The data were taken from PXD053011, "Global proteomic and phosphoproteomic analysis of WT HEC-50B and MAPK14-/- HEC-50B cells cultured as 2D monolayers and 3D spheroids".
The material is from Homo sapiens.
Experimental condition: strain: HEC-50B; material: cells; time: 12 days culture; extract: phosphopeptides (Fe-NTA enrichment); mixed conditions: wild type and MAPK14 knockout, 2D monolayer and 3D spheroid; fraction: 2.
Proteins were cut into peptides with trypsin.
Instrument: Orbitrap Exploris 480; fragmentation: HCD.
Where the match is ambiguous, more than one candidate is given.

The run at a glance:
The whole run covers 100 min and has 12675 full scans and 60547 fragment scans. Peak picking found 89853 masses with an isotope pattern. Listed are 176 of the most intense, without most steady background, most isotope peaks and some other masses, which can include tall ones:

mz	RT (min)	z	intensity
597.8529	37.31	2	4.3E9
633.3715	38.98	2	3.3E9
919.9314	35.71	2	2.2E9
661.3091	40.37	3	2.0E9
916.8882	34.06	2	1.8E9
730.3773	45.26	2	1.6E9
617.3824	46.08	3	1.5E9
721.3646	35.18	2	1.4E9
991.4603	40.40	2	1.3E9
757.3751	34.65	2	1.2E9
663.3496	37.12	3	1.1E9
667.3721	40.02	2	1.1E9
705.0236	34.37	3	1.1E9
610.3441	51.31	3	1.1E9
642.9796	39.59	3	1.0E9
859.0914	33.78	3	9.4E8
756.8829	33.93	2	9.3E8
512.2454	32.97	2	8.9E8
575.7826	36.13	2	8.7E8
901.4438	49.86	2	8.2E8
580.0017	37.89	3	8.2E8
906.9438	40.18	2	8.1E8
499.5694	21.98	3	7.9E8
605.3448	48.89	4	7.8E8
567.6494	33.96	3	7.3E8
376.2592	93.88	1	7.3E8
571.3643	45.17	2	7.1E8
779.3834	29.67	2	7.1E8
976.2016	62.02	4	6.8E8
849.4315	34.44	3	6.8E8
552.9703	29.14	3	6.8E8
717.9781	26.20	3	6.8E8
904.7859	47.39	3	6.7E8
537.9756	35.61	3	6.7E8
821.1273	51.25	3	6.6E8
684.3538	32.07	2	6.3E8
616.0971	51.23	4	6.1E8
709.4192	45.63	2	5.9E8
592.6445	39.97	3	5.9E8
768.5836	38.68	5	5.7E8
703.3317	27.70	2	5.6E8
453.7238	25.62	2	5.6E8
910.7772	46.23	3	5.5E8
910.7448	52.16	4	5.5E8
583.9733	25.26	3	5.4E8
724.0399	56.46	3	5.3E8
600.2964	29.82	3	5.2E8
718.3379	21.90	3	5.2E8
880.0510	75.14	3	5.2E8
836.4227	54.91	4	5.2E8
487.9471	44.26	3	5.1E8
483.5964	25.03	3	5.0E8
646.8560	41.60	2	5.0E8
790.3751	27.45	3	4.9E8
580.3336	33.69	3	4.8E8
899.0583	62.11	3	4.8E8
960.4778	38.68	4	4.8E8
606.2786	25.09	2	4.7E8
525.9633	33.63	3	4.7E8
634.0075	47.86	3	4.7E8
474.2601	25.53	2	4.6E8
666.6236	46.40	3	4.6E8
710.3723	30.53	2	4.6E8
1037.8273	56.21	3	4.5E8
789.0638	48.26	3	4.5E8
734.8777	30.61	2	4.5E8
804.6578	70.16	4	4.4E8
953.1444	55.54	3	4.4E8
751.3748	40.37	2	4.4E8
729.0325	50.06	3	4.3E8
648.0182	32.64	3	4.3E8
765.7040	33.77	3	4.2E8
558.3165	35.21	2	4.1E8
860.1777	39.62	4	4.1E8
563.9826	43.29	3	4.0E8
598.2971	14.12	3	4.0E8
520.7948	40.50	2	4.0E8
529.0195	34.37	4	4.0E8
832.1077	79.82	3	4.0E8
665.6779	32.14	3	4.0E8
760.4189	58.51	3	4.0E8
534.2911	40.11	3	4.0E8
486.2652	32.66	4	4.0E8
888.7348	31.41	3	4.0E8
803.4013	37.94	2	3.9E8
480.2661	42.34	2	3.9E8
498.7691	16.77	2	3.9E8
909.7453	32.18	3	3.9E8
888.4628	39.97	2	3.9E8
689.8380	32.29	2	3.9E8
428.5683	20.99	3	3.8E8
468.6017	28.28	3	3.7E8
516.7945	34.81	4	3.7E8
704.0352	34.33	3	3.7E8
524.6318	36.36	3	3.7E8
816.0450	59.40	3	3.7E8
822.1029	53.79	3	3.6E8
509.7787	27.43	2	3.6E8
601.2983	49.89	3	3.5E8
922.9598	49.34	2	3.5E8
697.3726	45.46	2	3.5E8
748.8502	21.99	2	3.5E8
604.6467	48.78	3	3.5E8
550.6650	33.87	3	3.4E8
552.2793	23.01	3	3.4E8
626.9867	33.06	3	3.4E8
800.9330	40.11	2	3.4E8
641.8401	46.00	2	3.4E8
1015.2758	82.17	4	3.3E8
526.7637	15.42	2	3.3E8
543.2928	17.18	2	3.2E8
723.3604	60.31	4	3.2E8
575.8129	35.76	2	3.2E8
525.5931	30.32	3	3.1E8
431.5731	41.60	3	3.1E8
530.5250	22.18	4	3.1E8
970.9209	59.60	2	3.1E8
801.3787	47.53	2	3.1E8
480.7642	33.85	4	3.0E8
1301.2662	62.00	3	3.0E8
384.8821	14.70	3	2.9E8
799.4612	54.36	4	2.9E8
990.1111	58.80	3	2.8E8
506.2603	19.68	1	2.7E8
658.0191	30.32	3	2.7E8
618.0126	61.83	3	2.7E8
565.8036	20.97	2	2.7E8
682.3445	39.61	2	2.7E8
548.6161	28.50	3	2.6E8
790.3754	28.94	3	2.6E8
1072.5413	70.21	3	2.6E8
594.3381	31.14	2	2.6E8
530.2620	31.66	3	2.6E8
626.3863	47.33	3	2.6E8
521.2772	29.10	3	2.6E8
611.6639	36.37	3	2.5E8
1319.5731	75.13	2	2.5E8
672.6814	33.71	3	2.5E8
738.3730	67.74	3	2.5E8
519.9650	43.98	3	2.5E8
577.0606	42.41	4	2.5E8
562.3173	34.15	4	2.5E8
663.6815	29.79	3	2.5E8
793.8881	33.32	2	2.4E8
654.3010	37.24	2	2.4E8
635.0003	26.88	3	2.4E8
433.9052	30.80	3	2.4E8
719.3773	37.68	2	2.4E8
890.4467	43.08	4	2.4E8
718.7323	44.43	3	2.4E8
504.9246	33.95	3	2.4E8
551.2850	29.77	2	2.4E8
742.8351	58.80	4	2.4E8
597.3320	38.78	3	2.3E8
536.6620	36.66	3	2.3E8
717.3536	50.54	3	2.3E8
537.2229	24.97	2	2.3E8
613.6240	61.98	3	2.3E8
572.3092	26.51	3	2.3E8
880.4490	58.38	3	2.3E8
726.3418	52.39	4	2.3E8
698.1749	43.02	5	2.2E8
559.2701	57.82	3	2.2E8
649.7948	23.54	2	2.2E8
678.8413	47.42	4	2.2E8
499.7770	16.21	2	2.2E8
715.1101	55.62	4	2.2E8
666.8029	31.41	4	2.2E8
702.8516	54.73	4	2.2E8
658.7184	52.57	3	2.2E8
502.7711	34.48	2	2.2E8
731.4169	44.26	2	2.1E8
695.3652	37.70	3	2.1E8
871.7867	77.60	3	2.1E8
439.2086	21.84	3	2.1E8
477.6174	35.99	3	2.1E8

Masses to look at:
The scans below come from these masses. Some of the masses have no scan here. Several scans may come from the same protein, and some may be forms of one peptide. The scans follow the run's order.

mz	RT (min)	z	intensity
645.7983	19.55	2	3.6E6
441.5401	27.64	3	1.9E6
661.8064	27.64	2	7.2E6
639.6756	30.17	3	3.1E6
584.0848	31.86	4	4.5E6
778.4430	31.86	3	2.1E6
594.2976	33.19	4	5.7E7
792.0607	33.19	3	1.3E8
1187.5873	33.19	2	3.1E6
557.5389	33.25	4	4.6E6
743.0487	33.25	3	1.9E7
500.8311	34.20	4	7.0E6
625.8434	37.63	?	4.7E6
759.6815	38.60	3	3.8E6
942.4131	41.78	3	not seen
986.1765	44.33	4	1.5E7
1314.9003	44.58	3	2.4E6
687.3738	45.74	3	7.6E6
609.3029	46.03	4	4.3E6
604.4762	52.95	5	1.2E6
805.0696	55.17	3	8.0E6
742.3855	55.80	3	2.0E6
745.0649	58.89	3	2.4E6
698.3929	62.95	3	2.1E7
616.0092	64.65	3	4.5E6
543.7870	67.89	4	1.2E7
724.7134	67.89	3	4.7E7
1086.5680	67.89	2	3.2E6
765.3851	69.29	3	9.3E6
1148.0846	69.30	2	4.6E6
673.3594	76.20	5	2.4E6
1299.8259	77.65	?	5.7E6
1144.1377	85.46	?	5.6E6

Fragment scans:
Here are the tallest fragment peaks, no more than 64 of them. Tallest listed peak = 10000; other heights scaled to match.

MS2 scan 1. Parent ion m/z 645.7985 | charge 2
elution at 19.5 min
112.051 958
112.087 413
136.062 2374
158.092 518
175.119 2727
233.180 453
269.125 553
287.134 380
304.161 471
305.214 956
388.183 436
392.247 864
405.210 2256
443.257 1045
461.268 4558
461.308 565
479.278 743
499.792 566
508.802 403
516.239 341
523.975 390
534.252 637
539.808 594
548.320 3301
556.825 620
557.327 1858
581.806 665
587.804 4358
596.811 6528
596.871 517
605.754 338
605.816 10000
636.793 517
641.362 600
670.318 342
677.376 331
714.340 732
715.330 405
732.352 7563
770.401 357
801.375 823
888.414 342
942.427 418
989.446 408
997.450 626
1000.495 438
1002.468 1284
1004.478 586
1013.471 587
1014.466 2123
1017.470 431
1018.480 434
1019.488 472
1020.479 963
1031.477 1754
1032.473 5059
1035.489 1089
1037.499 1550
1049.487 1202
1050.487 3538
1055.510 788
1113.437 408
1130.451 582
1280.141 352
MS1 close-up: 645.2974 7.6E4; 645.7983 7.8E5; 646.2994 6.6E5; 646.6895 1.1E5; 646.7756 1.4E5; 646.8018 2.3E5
ID: [TMTpro]-SS[Phospho]PTETER
Chance of being right: 99%
What each peak is: 112.087 (immonium R-NH3), 158.092 (y1-NH3), 175.119 (y1), 287.134 (y2-NH3), 304.161 (y2), 305.214 (intact tag), 388.183 (y3-NH3), 392.247 (b1), 405.210 (y3), 461.268 (b2-H3PO4), 516.239 (y4-H2O), 534.252 (y4), 596.811 (p-H3PO4²⁺), 636.793 (p-H2O²⁺), 714.340 (y6-H2O), 715.330 (y6-NH3), 732.352 (y6), 801.375 (y7-H3PO4)

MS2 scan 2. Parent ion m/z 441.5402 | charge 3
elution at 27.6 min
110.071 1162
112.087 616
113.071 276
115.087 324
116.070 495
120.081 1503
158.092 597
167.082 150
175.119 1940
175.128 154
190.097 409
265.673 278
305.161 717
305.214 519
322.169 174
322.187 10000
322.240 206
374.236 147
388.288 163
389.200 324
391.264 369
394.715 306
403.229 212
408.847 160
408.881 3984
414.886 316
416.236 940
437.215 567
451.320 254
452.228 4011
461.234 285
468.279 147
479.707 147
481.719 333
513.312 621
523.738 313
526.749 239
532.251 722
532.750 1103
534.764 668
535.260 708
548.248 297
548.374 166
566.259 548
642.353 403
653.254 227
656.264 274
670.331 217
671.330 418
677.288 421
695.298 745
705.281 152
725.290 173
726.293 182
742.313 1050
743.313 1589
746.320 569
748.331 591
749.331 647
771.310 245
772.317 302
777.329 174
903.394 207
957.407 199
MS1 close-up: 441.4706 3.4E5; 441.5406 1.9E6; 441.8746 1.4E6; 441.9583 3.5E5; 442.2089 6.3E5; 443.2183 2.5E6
ID: [TMTpro]-S[Phospho]REEDFR
Chance of being right: 99%
What each peak is: 112.087 (immonium R-NH3), 120.081 (immonium F), 158.092 (y1-NH3), 175.119 (y1), 265.673 (b2-H3PO4²⁺), 305.161 (y2-NH3), 305.214 (intact tag), 322.187 (y2), 394.715 (b4-H3PO4²⁺), 408.881 (p-H3PO4³⁺), 437.215 (y3), 452.228 (b5-H3PO4²⁺), 548.248 (y4-H2O), 566.259 (y4), 677.288 (y5-H2O), 695.298 (y5)

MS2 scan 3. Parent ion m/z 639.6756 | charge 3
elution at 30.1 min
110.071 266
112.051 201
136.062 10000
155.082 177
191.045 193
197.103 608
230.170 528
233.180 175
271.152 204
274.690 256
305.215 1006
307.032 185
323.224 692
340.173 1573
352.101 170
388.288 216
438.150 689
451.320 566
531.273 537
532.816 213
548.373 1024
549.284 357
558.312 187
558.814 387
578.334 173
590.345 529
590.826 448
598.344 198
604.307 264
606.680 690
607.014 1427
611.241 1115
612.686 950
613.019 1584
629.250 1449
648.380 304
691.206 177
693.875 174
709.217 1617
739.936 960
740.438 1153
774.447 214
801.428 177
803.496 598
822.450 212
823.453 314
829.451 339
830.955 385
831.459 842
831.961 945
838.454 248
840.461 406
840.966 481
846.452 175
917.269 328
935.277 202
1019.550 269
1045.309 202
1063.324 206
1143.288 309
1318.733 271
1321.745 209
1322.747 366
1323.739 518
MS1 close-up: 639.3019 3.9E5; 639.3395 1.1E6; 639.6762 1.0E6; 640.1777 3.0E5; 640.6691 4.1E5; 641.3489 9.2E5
ID: none found

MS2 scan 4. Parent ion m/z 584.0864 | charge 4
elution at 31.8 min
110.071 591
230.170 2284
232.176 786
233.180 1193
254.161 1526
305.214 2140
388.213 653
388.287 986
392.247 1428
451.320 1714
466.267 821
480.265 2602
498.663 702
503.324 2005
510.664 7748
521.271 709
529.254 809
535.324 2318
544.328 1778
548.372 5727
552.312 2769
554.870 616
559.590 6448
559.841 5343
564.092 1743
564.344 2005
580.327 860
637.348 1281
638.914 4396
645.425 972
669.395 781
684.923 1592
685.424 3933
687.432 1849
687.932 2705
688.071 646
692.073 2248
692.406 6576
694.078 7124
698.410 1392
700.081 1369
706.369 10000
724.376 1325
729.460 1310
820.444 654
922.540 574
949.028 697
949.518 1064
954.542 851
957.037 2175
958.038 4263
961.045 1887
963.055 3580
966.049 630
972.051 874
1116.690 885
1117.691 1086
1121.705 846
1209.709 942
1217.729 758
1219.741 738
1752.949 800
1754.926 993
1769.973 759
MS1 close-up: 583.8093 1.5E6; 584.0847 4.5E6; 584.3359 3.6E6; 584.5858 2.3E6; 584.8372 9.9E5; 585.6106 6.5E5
ID: [TMTpro]-STSGS[Phospho]PRPAGAK[TMTpro]PK[TMTpro]
Chance of being right: 99%
What each peak is: 305.214 (intact tag), 392.247 (b1), 451.320 (y1), 480.265 (b7-H3PO4²⁺), 510.664 (y9³⁺), 529.254 (b7²⁺), 548.372 (y2), 554.870 (y5²⁺), 559.590 (p-H3PO4⁴⁺), 559.841 (p-H3PO4⁴⁺ iso1), 580.327 (b3), 637.348 (b4), 638.914 (y7²⁺), 706.369 (b5-H3PO4), 729.460 (PAGAK[TMTpro] internal)

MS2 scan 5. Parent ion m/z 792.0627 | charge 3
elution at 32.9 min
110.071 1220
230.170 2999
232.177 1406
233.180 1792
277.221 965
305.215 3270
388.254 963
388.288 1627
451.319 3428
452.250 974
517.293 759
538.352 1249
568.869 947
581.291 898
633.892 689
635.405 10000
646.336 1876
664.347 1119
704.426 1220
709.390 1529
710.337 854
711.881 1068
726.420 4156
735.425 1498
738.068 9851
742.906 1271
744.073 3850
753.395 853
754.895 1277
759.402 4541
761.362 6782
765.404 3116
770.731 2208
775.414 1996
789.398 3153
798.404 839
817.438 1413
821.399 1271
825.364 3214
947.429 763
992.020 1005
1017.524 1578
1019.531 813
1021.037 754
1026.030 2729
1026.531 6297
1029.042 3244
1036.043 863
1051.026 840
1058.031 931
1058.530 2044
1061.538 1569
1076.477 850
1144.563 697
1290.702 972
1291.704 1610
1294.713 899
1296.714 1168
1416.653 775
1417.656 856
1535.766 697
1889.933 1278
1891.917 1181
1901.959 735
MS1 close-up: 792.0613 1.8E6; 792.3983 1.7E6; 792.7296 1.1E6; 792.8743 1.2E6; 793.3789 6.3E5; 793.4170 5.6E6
ID: [TMTpro]-M[Oxidation]EEDGEEK[TMTpro]S[Phospho]PSK[TMTpro]
Chance of being right: 99%
What each peak is: 305.215 (intact tag), 451.319 (y1), 452.250 (b1), 517.293 (b2-CH4SO), 538.352 (y2), 568.869 (y5-H3PO4²⁺), 581.291 (b2), 635.405 (y3), 646.336 (b3-CH4SO), 704.426 (y4-H3PO4), 710.337 (b3), 726.420 (y8-H3PO4²⁺), 759.402 (p-H3PO4³⁺), 761.362 (b4-CH4SO), 770.731 (p-CH4SO³⁺), 775.414 (y8²⁺), 821.399 (b9-H3PO4²⁺), 825.364 (b4), 947.429 (b6-CH4SO), 1076.477 (b7-CH4SO)

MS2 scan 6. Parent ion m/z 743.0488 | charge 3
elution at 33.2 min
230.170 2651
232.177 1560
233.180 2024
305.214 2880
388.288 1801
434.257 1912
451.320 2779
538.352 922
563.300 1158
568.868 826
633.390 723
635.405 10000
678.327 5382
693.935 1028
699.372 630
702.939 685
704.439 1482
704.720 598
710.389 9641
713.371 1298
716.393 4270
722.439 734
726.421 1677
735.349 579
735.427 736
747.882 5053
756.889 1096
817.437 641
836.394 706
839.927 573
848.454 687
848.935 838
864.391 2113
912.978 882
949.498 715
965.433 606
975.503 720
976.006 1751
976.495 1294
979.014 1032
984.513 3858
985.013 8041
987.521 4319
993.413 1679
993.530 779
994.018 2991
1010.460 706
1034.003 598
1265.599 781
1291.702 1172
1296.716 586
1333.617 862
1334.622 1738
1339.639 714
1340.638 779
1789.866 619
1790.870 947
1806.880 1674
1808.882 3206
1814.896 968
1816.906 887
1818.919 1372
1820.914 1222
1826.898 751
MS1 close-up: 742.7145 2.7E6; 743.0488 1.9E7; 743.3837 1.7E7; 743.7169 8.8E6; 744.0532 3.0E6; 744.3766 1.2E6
Relative to scan 5, the neutral mass is about 147.04 Da lighter. The peaks in common include that scan's y1, y2 and y3. Shifted by that mass: scan 5's b2 to 434.257 (b1 here), b3 to 563.300 (b2 here), b4 to 678.327 (b3 here).
ID: [TMTpro]-EEDGEEK[TMTpro]S[Phospho]PSK[TMTpro]
Chance of being right: 99%
What each peak is: 305.214 (intact tag), 434.257 (b1), 451.320 (y1), 538.352 (y2), 563.300 (b2), 568.868 (y5-H3PO4²⁺), 633.390 (y6-H3PO4²⁺), 635.405 (y3), 678.327 (b3), 710.389 (p-H3PO4³⁺), 713.371 (b7²⁺), 726.421 (y8-H3PO4²⁺), 735.349 (b4), 747.882 (b8-H3PO4²⁺), 836.394 (b9-H2O²⁺), 839.927 (b10-H3PO4²⁺), 848.454 (y10-H3PO4²⁺), 864.391 (b5)

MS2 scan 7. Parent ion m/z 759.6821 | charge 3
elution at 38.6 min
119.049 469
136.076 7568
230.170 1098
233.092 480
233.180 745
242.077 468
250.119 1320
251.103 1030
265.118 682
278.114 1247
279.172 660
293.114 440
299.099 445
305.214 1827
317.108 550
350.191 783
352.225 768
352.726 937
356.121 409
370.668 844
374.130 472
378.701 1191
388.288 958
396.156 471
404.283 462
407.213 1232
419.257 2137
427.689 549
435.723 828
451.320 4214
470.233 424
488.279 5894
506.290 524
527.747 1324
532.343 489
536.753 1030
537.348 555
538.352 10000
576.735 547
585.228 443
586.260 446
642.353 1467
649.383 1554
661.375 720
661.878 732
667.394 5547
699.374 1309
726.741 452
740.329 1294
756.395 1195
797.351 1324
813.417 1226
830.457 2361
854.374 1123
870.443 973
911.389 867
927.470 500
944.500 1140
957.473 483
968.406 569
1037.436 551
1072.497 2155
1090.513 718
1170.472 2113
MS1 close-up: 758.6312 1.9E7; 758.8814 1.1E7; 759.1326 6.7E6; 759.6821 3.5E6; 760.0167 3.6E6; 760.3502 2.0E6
ID: [TMTpro]-NS[Phospho]PGGGGGSDYNYESK[TMTpro]
Chance of being right: 99%
What each peak is: 136.076 (immonium Y), 250.119 (YN-CO internal), 265.118 (YE-CO internal), 278.114 (YN internal), 293.114 (YE internal), 305.214 (intact tag), 317.108 (GGSD internal), 419.257 (b1), 451.320 (y1), 488.279 (b2-H3PO4), 538.352 (y2), 586.260 (b2), 642.353 (b4-H3PO4), 649.383 (y3-H2O), 667.394 (y3), 699.374 (b5-H3PO4), 740.329 (b4), 756.395 (b6-H3PO4), 797.351 (b5), 813.417 (b7-H3PO4), 830.457 (y4), 854.374 (b6), 870.443 (b8-H3PO4), 911.389 (b7), 927.470 (y5-NH3), 944.500 (y5), 957.473 (b9-H3PO4), 1037.436 (b9-H2O), 1072.497 (b10-H3PO4), 1170.472 (b10)

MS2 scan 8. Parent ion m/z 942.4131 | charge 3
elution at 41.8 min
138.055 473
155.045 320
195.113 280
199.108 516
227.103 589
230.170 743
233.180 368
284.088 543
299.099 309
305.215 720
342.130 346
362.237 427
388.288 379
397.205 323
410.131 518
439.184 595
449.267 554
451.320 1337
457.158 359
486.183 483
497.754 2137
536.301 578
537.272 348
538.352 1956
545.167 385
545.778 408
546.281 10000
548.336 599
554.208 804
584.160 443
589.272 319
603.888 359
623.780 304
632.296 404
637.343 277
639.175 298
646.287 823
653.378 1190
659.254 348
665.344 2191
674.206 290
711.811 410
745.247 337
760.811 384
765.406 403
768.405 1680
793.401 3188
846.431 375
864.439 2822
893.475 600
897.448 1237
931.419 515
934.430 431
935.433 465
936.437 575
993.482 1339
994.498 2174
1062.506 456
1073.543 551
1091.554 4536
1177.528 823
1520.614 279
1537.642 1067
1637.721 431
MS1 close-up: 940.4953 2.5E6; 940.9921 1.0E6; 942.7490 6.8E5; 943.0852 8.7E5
ID: [TMTpro]-GSSEQAES[Phospho]DNMDVPPEDDSK[TMTpro]
Chance of being right: 99%
What each peak is: 195.113 (PP internal), 199.108 (PE-CO internal), 227.103 (PE internal), 305.215 (intact tag), 342.130 (PED internal), 362.237 (b1), 439.184 (PPED internal), 449.267 (b2), 451.320 (y1), 457.158 (PEDD internal), 497.754 (y6²⁺), 536.301 (b3), 537.272 (y7-H2O²⁺), 538.352 (y2), 546.281 (y7²⁺), 554.208 (PPEDD internal), 637.343 (a4), 653.378 (y3), 665.344 (b4), 765.406 (a5), 768.405 (y4), 793.401 (b5), 846.431 (b6-H2O), 864.439 (b6), 897.448 (y5), 993.482 (b7), 994.498 (y6), 1062.506 (b8-H3PO4), 1073.543 (y7-H2O), 1091.554 (y7), 1177.528 (b9-H3PO4), 1537.642 (b12-H3PO4)

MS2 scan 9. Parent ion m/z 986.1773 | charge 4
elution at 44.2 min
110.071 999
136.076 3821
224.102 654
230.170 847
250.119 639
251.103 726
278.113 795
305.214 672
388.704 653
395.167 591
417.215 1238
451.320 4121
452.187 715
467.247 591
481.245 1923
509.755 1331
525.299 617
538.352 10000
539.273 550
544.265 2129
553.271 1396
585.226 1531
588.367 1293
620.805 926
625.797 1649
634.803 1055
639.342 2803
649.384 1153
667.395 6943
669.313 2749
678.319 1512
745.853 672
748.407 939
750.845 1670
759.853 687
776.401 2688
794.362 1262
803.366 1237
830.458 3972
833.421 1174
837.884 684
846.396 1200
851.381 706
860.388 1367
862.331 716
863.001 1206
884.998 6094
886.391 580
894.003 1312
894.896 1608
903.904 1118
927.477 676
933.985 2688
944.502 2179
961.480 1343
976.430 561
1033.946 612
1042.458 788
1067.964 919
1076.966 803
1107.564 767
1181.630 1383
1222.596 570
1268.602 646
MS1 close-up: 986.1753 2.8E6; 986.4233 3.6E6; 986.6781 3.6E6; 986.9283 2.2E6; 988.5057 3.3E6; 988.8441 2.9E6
Relative to scan 7, this peptide measures about 1664.66 Da heavier. Recurring here: that scan's y1, y2, y3, y4 and y5.
ID: [TMTpro]-GYNHGQGSYSYSNSYNS[Phospho]PGGGGGSDYNYESK[TMTpro]
Chance of being right: 60%
Alternative assignments: [TMTpro]-GYNHGQGSYS[Phospho]YSNSYNSPGGGGGSDYNYESK[TMTpro] [15%]; [TMTpro]-GYNHGQGSYSYSNS[Phospho]YNSPGGGGGSDYNYESK[TMTpro] [10%]; [TMTpro]-GYNHGQGSYSYS[Phospho]NSYNSPGGGGGSDYNYESK[TMTpro] [10%]
What each peak is (best match): 110.071 (immonium H), 136.076 (immonium Y), 250.119 (YN-CO internal), 251.103 (SY internal), 278.113 (YN internal), 305.214 (intact tag), 388.704 (b4²⁺), 417.215 (b5²⁺), 451.320 (y1), 481.245 (b6²⁺), 509.755 (b7²⁺), 525.299 (b2), 538.352 (y2), 544.265 (b8-H2O²⁺), 553.271 (b8²⁺), 625.797 (b9-H2O²⁺), 634.803 (b9²⁺), 639.342 (b3), 649.384 (y3-H2O), 667.395 (y3), 669.313 (b10-H2O²⁺), 678.319 (b10²⁺), 748.407 (a4), 750.845 (b11-H2O²⁺), 759.853 (b11²⁺), 776.401 (b4), 794.362 (b12-H2O²⁺), 803.366 (b12²⁺), 830.458 (y4), 833.421 (b5), 837.884 (y14-NH3²⁺), 846.396 (y14²⁺), 851.381 (b13-H2O²⁺), 860.388 (b13²⁺), 894.896 (b14-H2O²⁺), 903.904 (b14²⁺), 927.477 (y5-NH3), 944.502 (y5), 961.480 (b6), 976.430 (b15-H2O²⁺), 1033.946 (b16-NH3²⁺), 1042.458 (b16²⁺), 1076.966 (b17-H3PO4²⁺), 1107.564 (y6), 1222.596 (y7), 1268.602 (b9)

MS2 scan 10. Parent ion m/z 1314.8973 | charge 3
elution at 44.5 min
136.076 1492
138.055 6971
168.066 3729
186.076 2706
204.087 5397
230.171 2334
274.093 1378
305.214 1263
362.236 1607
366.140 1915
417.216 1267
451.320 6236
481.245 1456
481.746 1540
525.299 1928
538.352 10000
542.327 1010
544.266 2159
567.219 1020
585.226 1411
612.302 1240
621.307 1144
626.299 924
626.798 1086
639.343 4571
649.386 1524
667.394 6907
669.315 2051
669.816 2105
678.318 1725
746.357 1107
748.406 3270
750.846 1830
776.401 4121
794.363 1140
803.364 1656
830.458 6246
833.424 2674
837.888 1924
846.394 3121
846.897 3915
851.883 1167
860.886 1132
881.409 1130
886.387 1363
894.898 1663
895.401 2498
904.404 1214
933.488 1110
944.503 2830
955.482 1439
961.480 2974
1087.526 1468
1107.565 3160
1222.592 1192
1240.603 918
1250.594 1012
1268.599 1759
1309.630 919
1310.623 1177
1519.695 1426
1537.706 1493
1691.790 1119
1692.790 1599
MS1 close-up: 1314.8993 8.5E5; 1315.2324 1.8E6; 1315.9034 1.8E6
ID: [TMTpro]-GYNHGQGS[Phospho]YSYSNSYNSPGGGGGSDYNYESK[TMTpro] as its M+1 isotope
Chance of being right: 40%
Alternative assignments: [TMTpro]-GYNHGQGSYS[Phospho]YSNSYNSPGGGGGSDYNYESK[TMTpro] as its M+1 isotope [40%]; [TMTpro]-GYNHGQGSYSYSNS[Phospho]YNSPGGGGGSDYNYESK[TMTpro] as its M+1 isotope [5%]; [TMTpro]-GYNHGQGSYSYS[Phospho]NSYNSPGGGGGSDYNYESK[TMTpro] as its M+1 isotope [5%]
What each peak is (best match): 136.076 (immonium Y), 305.214 (intact tag), 362.236 (b1), 417.216 (b5²⁺), 451.320 (y1), 481.245 (b6²⁺), 481.746 (b6²⁺ iso1), 525.299 (b2), 538.352 (y2), 544.266 (b8-H3PO4²⁺), 639.343 (b3), 649.386 (y3-H2O), 667.394 (y3), 669.315 (b10-H3PO4²⁺), 669.816 (b10-H3PO4²⁺ iso1), 748.406 (a4), 750.846 (b11-H3PO4²⁺), 776.401 (b4), 794.363 (b12-H3PO4²⁺), 830.458 (y4), 833.424 (b5), 837.888 (y14-NH3²⁺), 846.394 (y14²⁺), 846.897 (y14²⁺ iso1), 894.898 (b14-H3PO4²⁺), 895.401 (b14-H3PO4²⁺ iso1), 933.488 (a6), 944.503 (y5), 961.480 (b6), 1087.526 (b8-H3PO4), 1107.565 (y6), 1222.592 (y7), 1250.594 (b9-H3PO4), 1309.630 (y8), 1310.623 (y8 iso1), 1519.695 (y12-H2O), 1537.706 (y12), 1691.790 (y14), 1692.790 (y14 iso1)

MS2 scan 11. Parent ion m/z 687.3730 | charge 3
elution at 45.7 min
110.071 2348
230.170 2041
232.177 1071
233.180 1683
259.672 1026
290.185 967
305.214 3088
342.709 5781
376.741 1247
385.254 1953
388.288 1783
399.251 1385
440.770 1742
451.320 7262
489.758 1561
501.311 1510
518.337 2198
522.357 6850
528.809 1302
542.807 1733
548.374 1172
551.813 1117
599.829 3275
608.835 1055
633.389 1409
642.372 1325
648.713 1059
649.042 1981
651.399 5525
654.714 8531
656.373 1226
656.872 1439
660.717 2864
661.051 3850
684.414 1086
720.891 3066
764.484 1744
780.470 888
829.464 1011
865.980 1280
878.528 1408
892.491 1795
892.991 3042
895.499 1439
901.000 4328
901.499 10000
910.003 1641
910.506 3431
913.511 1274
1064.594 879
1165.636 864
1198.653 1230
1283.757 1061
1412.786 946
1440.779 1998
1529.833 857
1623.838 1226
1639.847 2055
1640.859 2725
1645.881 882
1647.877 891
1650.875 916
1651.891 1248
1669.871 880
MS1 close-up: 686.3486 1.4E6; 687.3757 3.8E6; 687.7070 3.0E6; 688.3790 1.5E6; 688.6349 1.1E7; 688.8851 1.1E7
ID: [TMTpro]-GRPS[Phospho]LTGENLEAK[TMTpro]
Chance of being right: 99%
What each peak is: 259.672 (b2²⁺), 305.214 (intact tag), 342.709 (b4-H3PO4²⁺), 399.251 (b5-H3PO4²⁺), 451.320 (y1), 489.758 (b6-H2O²⁺), 501.311 (b2-NH3), 518.337 (b2), 522.357 (y2), 542.807 (b8-H3PO4²⁺), 599.829 (b9-H3PO4²⁺), 633.389 (y3-H2O), 651.399 (y3), 654.714 (p-H3PO4³⁺), 656.373 (b10-H3PO4²⁺), 656.872 (b10-H3PO4²⁺ iso1), 684.414 (b4-H3PO4), 720.891 (b11-H3PO4²⁺), 764.484 (y4), 878.528 (y5), 1064.594 (y7), 1165.636 (y8), 1198.653 (b9-H3PO4), 1440.779 (b11-H3PO4)

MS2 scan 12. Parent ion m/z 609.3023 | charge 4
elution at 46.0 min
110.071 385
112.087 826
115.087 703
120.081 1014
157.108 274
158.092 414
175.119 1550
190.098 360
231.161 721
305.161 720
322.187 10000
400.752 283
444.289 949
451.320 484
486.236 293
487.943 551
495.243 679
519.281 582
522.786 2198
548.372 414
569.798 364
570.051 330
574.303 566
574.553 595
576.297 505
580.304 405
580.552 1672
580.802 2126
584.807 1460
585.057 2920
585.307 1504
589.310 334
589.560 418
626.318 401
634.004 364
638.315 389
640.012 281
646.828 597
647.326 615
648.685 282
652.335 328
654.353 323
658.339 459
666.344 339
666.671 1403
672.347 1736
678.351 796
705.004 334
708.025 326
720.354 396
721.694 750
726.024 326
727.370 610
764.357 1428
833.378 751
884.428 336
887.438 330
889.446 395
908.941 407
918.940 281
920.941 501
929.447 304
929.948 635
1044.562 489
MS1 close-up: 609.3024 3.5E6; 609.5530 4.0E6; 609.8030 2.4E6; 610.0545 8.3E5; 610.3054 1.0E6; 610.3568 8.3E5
ID: [TMTpro]-RPLEEDFRRS[Phospho]PTEDFR
Chance of being right: 98%
What each peak is: 112.087 (immonium R-NH3), 120.081 (immonium F), 157.108 (y1-H2O), 158.092 (y1-NH3), 175.119 (y1), 231.161 (b1²⁺), 305.161 (y2-NH3), 322.187 (y2), 400.752 (b4²⁺), 495.243 (y8-H3PO4²⁺), 522.786 (b6²⁺), 584.807 (p-H3PO4⁴⁺), 585.057 (p-H3PO4⁴⁺ iso1), 585.307 (p-H3PO4⁴⁺ iso2), 646.828 (y10-H3PO4²⁺), 647.326 (y10-H3PO4²⁺ iso1), 705.004 (b14³⁺), 764.357 (y6), 833.378 (y7-H3PO4), 1044.562 (b6)

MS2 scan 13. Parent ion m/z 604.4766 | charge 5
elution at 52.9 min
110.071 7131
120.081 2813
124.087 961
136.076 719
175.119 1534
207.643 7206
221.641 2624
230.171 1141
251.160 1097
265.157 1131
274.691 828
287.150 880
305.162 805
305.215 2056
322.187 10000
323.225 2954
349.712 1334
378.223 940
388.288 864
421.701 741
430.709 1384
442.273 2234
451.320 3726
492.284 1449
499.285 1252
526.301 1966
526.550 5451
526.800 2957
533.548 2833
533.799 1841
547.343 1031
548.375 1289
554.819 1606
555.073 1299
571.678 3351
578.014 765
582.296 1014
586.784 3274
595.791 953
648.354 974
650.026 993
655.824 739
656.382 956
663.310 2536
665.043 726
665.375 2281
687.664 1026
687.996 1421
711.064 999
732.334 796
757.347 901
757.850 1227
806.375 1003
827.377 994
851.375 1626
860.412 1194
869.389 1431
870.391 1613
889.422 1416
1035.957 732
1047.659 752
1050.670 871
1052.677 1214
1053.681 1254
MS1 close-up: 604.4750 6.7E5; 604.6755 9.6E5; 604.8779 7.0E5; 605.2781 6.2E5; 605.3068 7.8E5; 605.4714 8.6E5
ID: [TMTpro]-HSSEDFRFPPEDFRHS[Phospho]PEDFR
Chance of being right: 99%
What each peak is: 110.071 (immonium H), 120.081 (immonium F), 175.119 (y1), 221.641 (b1²⁺), 265.157 (b2²⁺), 305.162 (y2-NH3), 305.215 (intact tag), 322.187 (y2), 421.701 (b5-H2O²⁺), 430.709 (b5²⁺), 442.273 (b1), 582.296 (b7²⁺), 586.784 (y9-H3PO4²⁺), 655.824 (b8²⁺), 663.310 (y5), 732.334 (y6-H3PO4), 757.347 (y12-H3PO4²⁺), 757.850 (y12-H3PO4²⁺ iso1), 860.412 (b5), 869.389 (y7-H3PO4)

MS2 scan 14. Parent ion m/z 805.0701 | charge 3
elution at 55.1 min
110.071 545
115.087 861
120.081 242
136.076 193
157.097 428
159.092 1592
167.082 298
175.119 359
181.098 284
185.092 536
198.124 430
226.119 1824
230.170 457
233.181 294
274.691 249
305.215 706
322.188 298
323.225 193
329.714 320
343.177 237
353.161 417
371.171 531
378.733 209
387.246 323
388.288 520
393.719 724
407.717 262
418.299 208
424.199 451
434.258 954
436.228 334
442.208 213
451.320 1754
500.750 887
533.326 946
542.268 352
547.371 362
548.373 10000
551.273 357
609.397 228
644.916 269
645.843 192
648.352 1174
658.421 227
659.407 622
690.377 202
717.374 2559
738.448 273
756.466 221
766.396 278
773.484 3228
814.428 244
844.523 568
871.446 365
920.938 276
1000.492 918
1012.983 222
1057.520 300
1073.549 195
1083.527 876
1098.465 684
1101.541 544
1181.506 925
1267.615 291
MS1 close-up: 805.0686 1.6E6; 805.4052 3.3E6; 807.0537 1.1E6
ID: [TMTpro]-EVDS[Phospho]PGETPSWAPQPK[TMTpro]
Chance of being right: 99%
What each peak is: 157.097 (PS-CO internal), 159.092 (immonium W), 167.082 (PS-H2O internal), 185.092 (PS internal), 198.124 (PQ-CO internal), 226.119 (PQ internal), 274.691 (y2²⁺), 305.215 (intact tag), 353.161 (PSW-H2O internal), 371.171 (PSW internal), 378.733 (y4-NH3²⁺), 387.246 (y4²⁺), 434.258 (b1), 442.208 (PSWA internal), 451.320 (y1), 533.326 (b2), 548.373 (y2), 648.352 (b3), 658.421 (y3-H2O), 659.407 (y3-NH3), 717.374 (b4-H3PO4), 773.484 (y4), 814.428 (b5-H3PO4), 844.523 (y5), 871.446 (b6-H3PO4), 1000.492 (b7-H3PO4), 1098.465 (b7), 1101.541 (b8-H3PO4), 1181.506 (b8-H2O)

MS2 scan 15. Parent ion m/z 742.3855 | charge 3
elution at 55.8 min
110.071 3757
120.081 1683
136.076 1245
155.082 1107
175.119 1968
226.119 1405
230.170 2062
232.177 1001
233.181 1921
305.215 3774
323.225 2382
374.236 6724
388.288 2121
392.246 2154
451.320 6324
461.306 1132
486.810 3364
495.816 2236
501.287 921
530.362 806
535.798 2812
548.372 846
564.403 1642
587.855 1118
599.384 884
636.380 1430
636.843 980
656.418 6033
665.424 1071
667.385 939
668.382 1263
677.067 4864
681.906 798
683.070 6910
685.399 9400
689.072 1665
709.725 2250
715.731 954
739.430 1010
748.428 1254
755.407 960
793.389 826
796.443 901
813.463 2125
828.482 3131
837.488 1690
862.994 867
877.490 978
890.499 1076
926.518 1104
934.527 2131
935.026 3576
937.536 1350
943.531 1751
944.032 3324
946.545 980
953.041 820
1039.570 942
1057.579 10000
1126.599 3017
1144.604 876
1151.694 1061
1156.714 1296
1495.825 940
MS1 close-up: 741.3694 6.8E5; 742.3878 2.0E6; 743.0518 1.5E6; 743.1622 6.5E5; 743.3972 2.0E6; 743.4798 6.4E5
ID: [TMTpro]-S[Phospho]PK[TMTpro]S[Phospho]PFQPGVLGSR
Chance of being right: 90%
What each peak is: 120.081 (immonium F), 175.119 (y1), 305.215 (intact tag), 501.287 (b3²⁺), 535.798 (b4-H3PO4²⁺), 667.385 (y7-H2O), 685.399 (y7), 709.725 (p-H3PO4³⁺), 813.463 (y8), 828.482 (y13-H3PO4²⁺), 1039.570 (y10-H2O), 1057.579 (y10), 1126.599 (y11-H3PO4)

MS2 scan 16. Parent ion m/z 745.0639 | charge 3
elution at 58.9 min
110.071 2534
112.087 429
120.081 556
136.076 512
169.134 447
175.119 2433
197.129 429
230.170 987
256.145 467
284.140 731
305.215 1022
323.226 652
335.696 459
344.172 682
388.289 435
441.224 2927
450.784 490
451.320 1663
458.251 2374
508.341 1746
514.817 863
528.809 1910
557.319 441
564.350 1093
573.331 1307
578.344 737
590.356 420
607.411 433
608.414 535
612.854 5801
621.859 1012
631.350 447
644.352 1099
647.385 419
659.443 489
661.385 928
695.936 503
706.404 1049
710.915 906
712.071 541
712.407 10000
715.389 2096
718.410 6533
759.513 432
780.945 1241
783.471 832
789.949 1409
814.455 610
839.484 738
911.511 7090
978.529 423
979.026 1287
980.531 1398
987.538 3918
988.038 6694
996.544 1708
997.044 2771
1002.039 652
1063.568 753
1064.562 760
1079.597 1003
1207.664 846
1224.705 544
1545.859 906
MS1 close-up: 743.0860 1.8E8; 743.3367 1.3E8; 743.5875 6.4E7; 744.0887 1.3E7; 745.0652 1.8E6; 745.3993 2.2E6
ID: [TMTpro]-ERPLQQVS[Phospho]PVASVPWR
Chance of being right: 99%
What each peak is: 112.087 (immonium R-NH3), 169.134 (PV-CO internal), 175.119 (y1), 197.129 (PV internal), 256.145 (PW-CO internal), 284.140 (PW internal), 305.215 (intact tag), 335.696 (b3-NH3²⁺), 344.172 (y2-NH3), 441.224 (y3-NH3), 458.251 (y3), 528.809 (b6²⁺), 557.319 (y4), 573.331 (b2-NH3), 578.344 (b7²⁺), 590.356 (b2), 612.854 (b8-H3PO4²⁺), 644.352 (y5), 661.385 (b9-H3PO4²⁺), 710.915 (b10-H3PO4²⁺), 712.407 (p-H3PO4³⁺), 715.389 (y6), 783.471 (b4-NH3), 789.949 (b12-H3PO4²⁺), 814.455 (y7), 839.484 (b13-H3PO4²⁺), 911.511 (y8), 980.531 (y9-H3PO4), 1079.597 (y10-H3PO4), 1207.664 (y11-H3PO4), 1224.705 (b8-H3PO4), 1545.859 (y14-H3PO4)

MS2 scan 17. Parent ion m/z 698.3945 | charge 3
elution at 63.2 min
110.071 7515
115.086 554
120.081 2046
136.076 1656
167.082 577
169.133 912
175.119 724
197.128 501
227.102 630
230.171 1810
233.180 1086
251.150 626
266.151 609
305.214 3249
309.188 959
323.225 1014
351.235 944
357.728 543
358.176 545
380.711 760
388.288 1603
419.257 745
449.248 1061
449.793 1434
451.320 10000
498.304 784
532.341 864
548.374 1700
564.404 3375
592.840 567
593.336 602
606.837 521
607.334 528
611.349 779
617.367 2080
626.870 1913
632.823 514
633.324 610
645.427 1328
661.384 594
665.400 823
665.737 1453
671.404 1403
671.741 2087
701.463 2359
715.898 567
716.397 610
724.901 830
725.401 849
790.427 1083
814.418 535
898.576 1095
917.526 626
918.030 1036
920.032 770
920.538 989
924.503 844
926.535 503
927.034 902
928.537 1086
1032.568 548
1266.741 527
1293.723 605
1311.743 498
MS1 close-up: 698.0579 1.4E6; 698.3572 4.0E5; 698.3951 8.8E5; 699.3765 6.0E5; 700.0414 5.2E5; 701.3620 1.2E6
ID: [TMTpro]-SRS[Phospho]PLGFYVHLK[TMTpro] as its M+1 isotope
Chance of being right: 35%
Alternative assignments: [TMTpro]-S[Phospho]RSPLGFYVHLK[TMTpro] as its M+1 isotope [5%]
What each peak is (best match): 110.071 (immonium H), 120.081 (immonium F), 136.076 (immonium Y), 251.150 (HL internal), 305.214 (intact tag), 309.188 (b3-H3PO4²⁺), 351.235 (y3²⁺), 358.176 (b3²⁺), 451.320 (y1), 564.404 (y2), 617.367 (b3-H3PO4), 665.400 (p-H3PO4³⁺), 665.737 (p-H3PO4³⁺ iso1), 701.463 (y3), 715.898 (b10-H3PO4²⁺), 716.397 (b10-H3PO4²⁺ iso1), 1293.723 (b9-H3PO4)

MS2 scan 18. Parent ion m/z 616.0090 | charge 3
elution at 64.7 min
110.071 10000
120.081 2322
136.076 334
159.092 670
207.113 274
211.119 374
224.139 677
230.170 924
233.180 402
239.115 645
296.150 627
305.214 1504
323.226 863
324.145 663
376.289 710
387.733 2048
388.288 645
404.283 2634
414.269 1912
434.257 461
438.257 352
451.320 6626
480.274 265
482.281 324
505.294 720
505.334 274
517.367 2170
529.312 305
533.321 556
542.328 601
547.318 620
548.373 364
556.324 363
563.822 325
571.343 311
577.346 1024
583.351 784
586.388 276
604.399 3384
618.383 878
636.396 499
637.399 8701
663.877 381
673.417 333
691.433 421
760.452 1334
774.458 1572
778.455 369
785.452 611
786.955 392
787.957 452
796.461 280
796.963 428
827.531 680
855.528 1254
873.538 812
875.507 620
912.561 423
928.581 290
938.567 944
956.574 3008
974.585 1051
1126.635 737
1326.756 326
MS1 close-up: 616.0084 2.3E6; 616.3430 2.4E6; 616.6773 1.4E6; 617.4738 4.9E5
ID: [TMTpro]-VLSSS[Phospho]LTHWK[TMTpro]
Chance of being right: 98%
What each peak is: 110.071 (immonium H), 159.092 (immonium W), 211.119 (TH-CO internal), 239.115 (TH internal), 296.150 (HW-CO internal), 305.214 (intact tag), 324.145 (HW internal), 376.289 (a1), 387.733 (y3²⁺), 404.283 (b1), 438.257 (y4²⁺), 451.320 (y1), 517.367 (b2), 529.312 (y6-H3PO4²⁺), 556.324 (b8-H3PO4²⁺), 583.351 (p-H3PO4³⁺), 586.388 (b3-H2O), 604.399 (b3), 637.399 (y2), 673.417 (b4-H2O), 691.433 (b4), 760.452 (b5-H3PO4), 774.458 (y3), 873.538 (b6-H3PO4), 875.507 (y4), 974.585 (b7-H3PO4)

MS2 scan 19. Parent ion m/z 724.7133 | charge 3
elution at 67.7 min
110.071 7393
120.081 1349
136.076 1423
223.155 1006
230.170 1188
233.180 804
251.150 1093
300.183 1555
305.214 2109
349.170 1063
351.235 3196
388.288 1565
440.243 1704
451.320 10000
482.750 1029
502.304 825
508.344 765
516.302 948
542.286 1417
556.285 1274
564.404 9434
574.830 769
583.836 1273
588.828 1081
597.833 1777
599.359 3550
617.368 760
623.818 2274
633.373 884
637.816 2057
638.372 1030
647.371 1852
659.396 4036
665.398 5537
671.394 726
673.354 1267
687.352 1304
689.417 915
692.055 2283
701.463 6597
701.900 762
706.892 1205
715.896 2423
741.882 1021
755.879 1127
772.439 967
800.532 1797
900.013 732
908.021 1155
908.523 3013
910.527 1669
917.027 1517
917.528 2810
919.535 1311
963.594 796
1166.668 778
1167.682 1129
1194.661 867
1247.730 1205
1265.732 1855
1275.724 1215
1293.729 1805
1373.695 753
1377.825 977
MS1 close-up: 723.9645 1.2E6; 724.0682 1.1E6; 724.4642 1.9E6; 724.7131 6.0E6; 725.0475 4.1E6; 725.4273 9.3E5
ID: [TMTpro]-S[Phospho]RS[Phospho]PLGFYVHLK[TMTpro]
Chance of being right: 99%
What each peak is: 110.071 (immonium H), 120.081 (immonium F), 136.076 (immonium Y), 223.155 (HL-CO internal), 251.150 (HL internal), 305.214 (intact tag), 349.170 (b3-H3PO4²⁺), 351.235 (y3²⁺), 451.320 (y1), 482.750 (b6-H3PO4²⁺), 556.285 (b7-H3PO4²⁺), 564.404 (y2), 637.816 (b8-H3PO4²⁺), 687.352 (b9-H3PO4²⁺), 689.417 (y9²⁺), 692.055 (p-H3PO4³⁺), 701.463 (y3), 755.879 (b10-H3PO4²⁺), 800.532 (y4), 963.594 (y5), 1167.682 (y7), 1373.695 (b9-H3PO4), 1377.825 (y9)

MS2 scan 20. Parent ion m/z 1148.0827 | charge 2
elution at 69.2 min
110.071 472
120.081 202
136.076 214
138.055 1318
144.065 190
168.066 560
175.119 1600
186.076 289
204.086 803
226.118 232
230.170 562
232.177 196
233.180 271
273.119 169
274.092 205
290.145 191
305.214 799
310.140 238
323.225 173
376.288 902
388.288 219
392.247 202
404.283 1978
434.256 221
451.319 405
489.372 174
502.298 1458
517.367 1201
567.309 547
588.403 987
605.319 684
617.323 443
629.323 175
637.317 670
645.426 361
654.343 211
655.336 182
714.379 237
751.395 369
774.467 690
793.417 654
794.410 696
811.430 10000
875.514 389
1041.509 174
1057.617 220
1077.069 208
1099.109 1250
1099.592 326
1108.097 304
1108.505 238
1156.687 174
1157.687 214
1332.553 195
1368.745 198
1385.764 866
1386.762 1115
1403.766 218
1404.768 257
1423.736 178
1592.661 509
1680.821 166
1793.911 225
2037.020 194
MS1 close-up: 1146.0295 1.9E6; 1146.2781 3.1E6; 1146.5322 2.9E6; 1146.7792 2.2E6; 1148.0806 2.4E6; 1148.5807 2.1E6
ID: [TMTpro]-VLAGETLS[Phospho]VNDPPDVLDR as its M+1 isotope
Chance of being right: 90%
Alternative assignments: [TMTpro]-VLAGETLS[Phospho]VN[Deamidated]DPPDVLDR [10%]
What each peak is (best match): 175.119 (y1), 273.119 (y2-NH3), 290.145 (y2), 305.214 (intact tag), 310.140 (DPP internal), 376.288 (a1), 404.283 (b1), 489.372 (a2), 502.298 (y4), 517.367 (b2), 588.403 (b3), 617.323 (y5), 637.317 (PPDVLD internal), 645.426 (b4), 714.379 (y6), 774.467 (b5), 793.417 (y7-H2O), 794.410 (y7-NH3), 811.430 (y7), 875.514 (b6), 1057.617 (b8-H3PO4), 1156.687 (b9-H3PO4), 1157.687 (b9-H3PO4 iso1), 1385.764 (b11-H3PO4), 1386.762 (b11-H3PO4 iso1)

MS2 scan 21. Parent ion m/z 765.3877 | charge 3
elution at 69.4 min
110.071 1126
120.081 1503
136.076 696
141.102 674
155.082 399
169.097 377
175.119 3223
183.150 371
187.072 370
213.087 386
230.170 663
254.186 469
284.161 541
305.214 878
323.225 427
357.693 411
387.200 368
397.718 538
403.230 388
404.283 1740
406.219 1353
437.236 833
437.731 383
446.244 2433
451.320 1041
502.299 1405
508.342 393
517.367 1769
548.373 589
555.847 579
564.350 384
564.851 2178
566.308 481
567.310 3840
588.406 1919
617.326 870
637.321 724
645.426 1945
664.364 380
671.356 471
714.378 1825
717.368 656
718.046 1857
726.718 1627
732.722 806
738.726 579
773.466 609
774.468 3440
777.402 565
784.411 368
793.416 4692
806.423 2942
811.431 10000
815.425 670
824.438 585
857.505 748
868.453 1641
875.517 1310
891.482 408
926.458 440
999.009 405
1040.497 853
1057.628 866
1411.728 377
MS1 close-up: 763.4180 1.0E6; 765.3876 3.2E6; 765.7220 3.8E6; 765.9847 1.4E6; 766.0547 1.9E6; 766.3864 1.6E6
ID: [TMTpro]-VLAGETLS[Phospho]VNDPPDVLDR
Chance of being right: 90%
What each peak is: 175.119 (y1), 187.072 (GE internal), 213.087 (DP internal), 305.214 (intact tag), 357.693 (y6²⁺), 403.230 (y3), 404.283 (b1), 406.219 (y7²⁺), 502.299 (y4), 517.367 (b2), 588.406 (b3), 617.326 (y5), 637.321 (PPDVLD internal), 645.426 (b4), 714.378 (y6), 774.468 (b5), 793.416 (y7-H2O), 811.431 (y7), 857.505 (b6-H2O), 875.517 (b6), 926.458 (y8), 1040.497 (y9), 1057.628 (b8-H3PO4)

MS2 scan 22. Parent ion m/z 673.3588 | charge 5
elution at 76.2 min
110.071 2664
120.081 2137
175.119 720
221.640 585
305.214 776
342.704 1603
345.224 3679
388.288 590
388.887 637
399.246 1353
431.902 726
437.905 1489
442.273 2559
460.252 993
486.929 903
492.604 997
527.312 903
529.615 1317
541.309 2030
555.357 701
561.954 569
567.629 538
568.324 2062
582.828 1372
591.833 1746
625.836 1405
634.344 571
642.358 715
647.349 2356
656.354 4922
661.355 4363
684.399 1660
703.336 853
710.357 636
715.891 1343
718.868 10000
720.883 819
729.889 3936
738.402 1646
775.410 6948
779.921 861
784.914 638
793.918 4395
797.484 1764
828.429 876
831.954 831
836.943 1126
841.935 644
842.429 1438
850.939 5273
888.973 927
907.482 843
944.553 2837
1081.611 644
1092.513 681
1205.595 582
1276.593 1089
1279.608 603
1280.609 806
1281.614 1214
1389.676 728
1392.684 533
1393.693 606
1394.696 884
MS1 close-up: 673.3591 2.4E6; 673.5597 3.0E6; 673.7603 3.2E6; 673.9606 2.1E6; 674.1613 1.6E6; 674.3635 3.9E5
ID: [TMTpro]-HLEIFHTEFQNLLDADK[TMTpro]NEDLGR
Chance of being right: 99%
What each peak is: 110.071 (immonium H), 120.081 (immonium F), 175.119 (y1), 221.640 (b1²⁺), 305.214 (intact tag), 342.704 (b3²⁺), 345.224 (y3), 399.246 (b4²⁺), 437.905 (b8³⁺), 442.273 (b1), 460.252 (y4), 486.929 (b9³⁺), 529.615 (b10³⁺), 541.309 (b6²⁺), 555.357 (b2), 567.629 (b11³⁺), 568.324 (y7²⁺), 582.828 (b7-H2O²⁺), 591.833 (b7²⁺), 625.836 (y8²⁺), 647.349 (b8-H2O²⁺), 656.354 (b8²⁺), 661.355 (y9²⁺), 684.399 (b3), 703.336 (y6), 710.357 (y10-NH3²⁺), 718.868 (y10²⁺), 720.883 (b9-H2O²⁺), 729.889 (b9²⁺), 775.410 (y11²⁺), 784.914 (b10-H2O²⁺), 793.918 (b10²⁺), 797.484 (b4), 831.954 (y12²⁺), 841.935 (b11-H2O²⁺), 842.429 (b11-NH3²⁺), 850.939 (b11²⁺), 888.973 (y13²⁺), 907.482 (b12²⁺), 944.553 (b5), 1081.611 (b6)

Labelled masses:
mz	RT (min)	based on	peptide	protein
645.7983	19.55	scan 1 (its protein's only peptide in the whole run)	[TMTpro]-SS[Phospho]PTETER	S100A11 (rests on one peptide)
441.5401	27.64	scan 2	[TMTpro]-S[Phospho]REEDFR	RBM12B
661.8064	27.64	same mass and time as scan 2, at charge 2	[TMTpro]-S[Phospho]REEDFR	RBM12B
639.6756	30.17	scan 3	unlabelled	-
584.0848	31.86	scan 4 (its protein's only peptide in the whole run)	[TMTpro]-STSGS[Phospho]PRPAGAK[TMTpro]PK[TMTpro]	SAP130 (rests on one peptide)
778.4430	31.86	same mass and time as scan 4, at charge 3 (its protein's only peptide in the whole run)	[TMTpro]-STSGS[Phospho]PRPAGAK[TMTpro]PK[TMTpro]	SAP130 (rests on one peptide)
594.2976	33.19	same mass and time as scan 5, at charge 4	[TMTpro]-M[Oxidation]EEDGEEK[TMTpro]S[Phospho]PSK[TMTpro]	ILF3
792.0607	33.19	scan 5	[TMTpro]-M[Oxidation]EEDGEEK[TMTpro]S[Phospho]PSK[TMTpro]	ILF3
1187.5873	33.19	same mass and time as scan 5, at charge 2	[TMTpro]-M[Oxidation]EEDGEEK[TMTpro]S[Phospho]PSK[TMTpro]	ILF3
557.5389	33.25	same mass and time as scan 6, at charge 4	[TMTpro]-EEDGEEK[TMTpro]S[Phospho]PSK[TMTpro]	ILF3
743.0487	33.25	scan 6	[TMTpro]-EEDGEEK[TMTpro]S[Phospho]PSK[TMTpro]	ILF3
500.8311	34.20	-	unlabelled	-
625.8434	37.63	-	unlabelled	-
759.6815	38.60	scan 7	[TMTpro]-NS[Phospho]PGGGGGSDYNYESK[TMTpro]	ILF3
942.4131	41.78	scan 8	[TMTpro]-GSSEQAES[Phospho]DNMDVPPEDDSK[TMTpro]	ILF3
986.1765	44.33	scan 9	[TMTpro]-GYNHGQGSYSYSNSYNS[Phospho]PGGGGGSDYNYESK[TMTpro] (site uncertain)	ILF3
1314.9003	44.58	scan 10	[TMTpro]-GYNHGQGS[Phospho]YSYSNSYNSPGGGGGSDYNYESK[TMTpro] as its M+1 isotope (site uncertain)	ILF3
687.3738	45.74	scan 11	[TMTpro]-GRPS[Phospho]LTGENLEAK[TMTpro]	KIAA1671
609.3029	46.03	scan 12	[TMTpro]-RPLEEDFRRS[Phospho]PTEDFR	RBM12B
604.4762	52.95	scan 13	[TMTpro]-HSSEDFRFPPEDFRHS[Phospho]PEDFR	RBM12B
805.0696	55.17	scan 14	[TMTpro]-EVDS[Phospho]PGETPSWAPQPK[TMTpro]	KIAA1671
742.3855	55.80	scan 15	[TMTpro]-S[Phospho]PK[TMTpro]S[Phospho]PFQPGVLGSR	KIAA1671
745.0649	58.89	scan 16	[TMTpro]-ERPLQQVS[Phospho]PVASVPWR	KIAA1671
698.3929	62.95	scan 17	[TMTpro]-SRS[Phospho]PLGFYVHLK[TMTpro] as its M+1 isotope (only a guess)	RBM12B, if the peptide is right
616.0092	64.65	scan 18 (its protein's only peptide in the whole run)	[TMTpro]-VLSSS[Phospho]LTHWK[TMTpro]	LAMTOR1 (rests on one peptide)
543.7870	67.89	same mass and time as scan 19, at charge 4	[TMTpro]-S[Phospho]RS[Phospho]PLGFYVHLK[TMTpro]	RBM12B
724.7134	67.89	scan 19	[TMTpro]-S[Phospho]RS[Phospho]PLGFYVHLK[TMTpro]	RBM12B
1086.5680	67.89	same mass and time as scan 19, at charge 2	[TMTpro]-S[Phospho]RS[Phospho]PLGFYVHLK[TMTpro]	RBM12B
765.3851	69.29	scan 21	[TMTpro]-VLAGETLS[Phospho]VNDPPDVLDR	ILF3
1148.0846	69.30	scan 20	[TMTpro]-VLAGETLS[Phospho]VNDPPDVLDR as its M+1 isotope	ILF3
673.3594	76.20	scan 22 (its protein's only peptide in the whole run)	[TMTpro]-HLEIFHTEFQNLLDADK[TMTpro]NEDLGR	CUL1 (rests on one peptide)
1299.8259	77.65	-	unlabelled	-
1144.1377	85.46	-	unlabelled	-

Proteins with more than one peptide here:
- Scans 2, 12, 13 and 19: 4 peptides of RNA-binding protein 12B (RBM12B, Q8IXT5). These scans cover residues 278-289, 560-580, 629-644 and 798-804 of its 1001 residues. Scan 17 may belong here too.
- Scans 5, 6, 7, 8, 9, 10, 20 and 21: 6 peptides of Interleukin enhancer-binding factor 3 (ILF3, Q12906). These scans cover residues 55-74, 183-200, 374-385 and 776-806 of its 894 residues.
- Scans 11, 14, 15 and 16: 4 peptides of Uncharacterized protein KIAA1671 (KIAA1671, Q9BY89). These scans cover residues 1438-1450, 1481-1496 and 1741-1770 of its 1806 residues.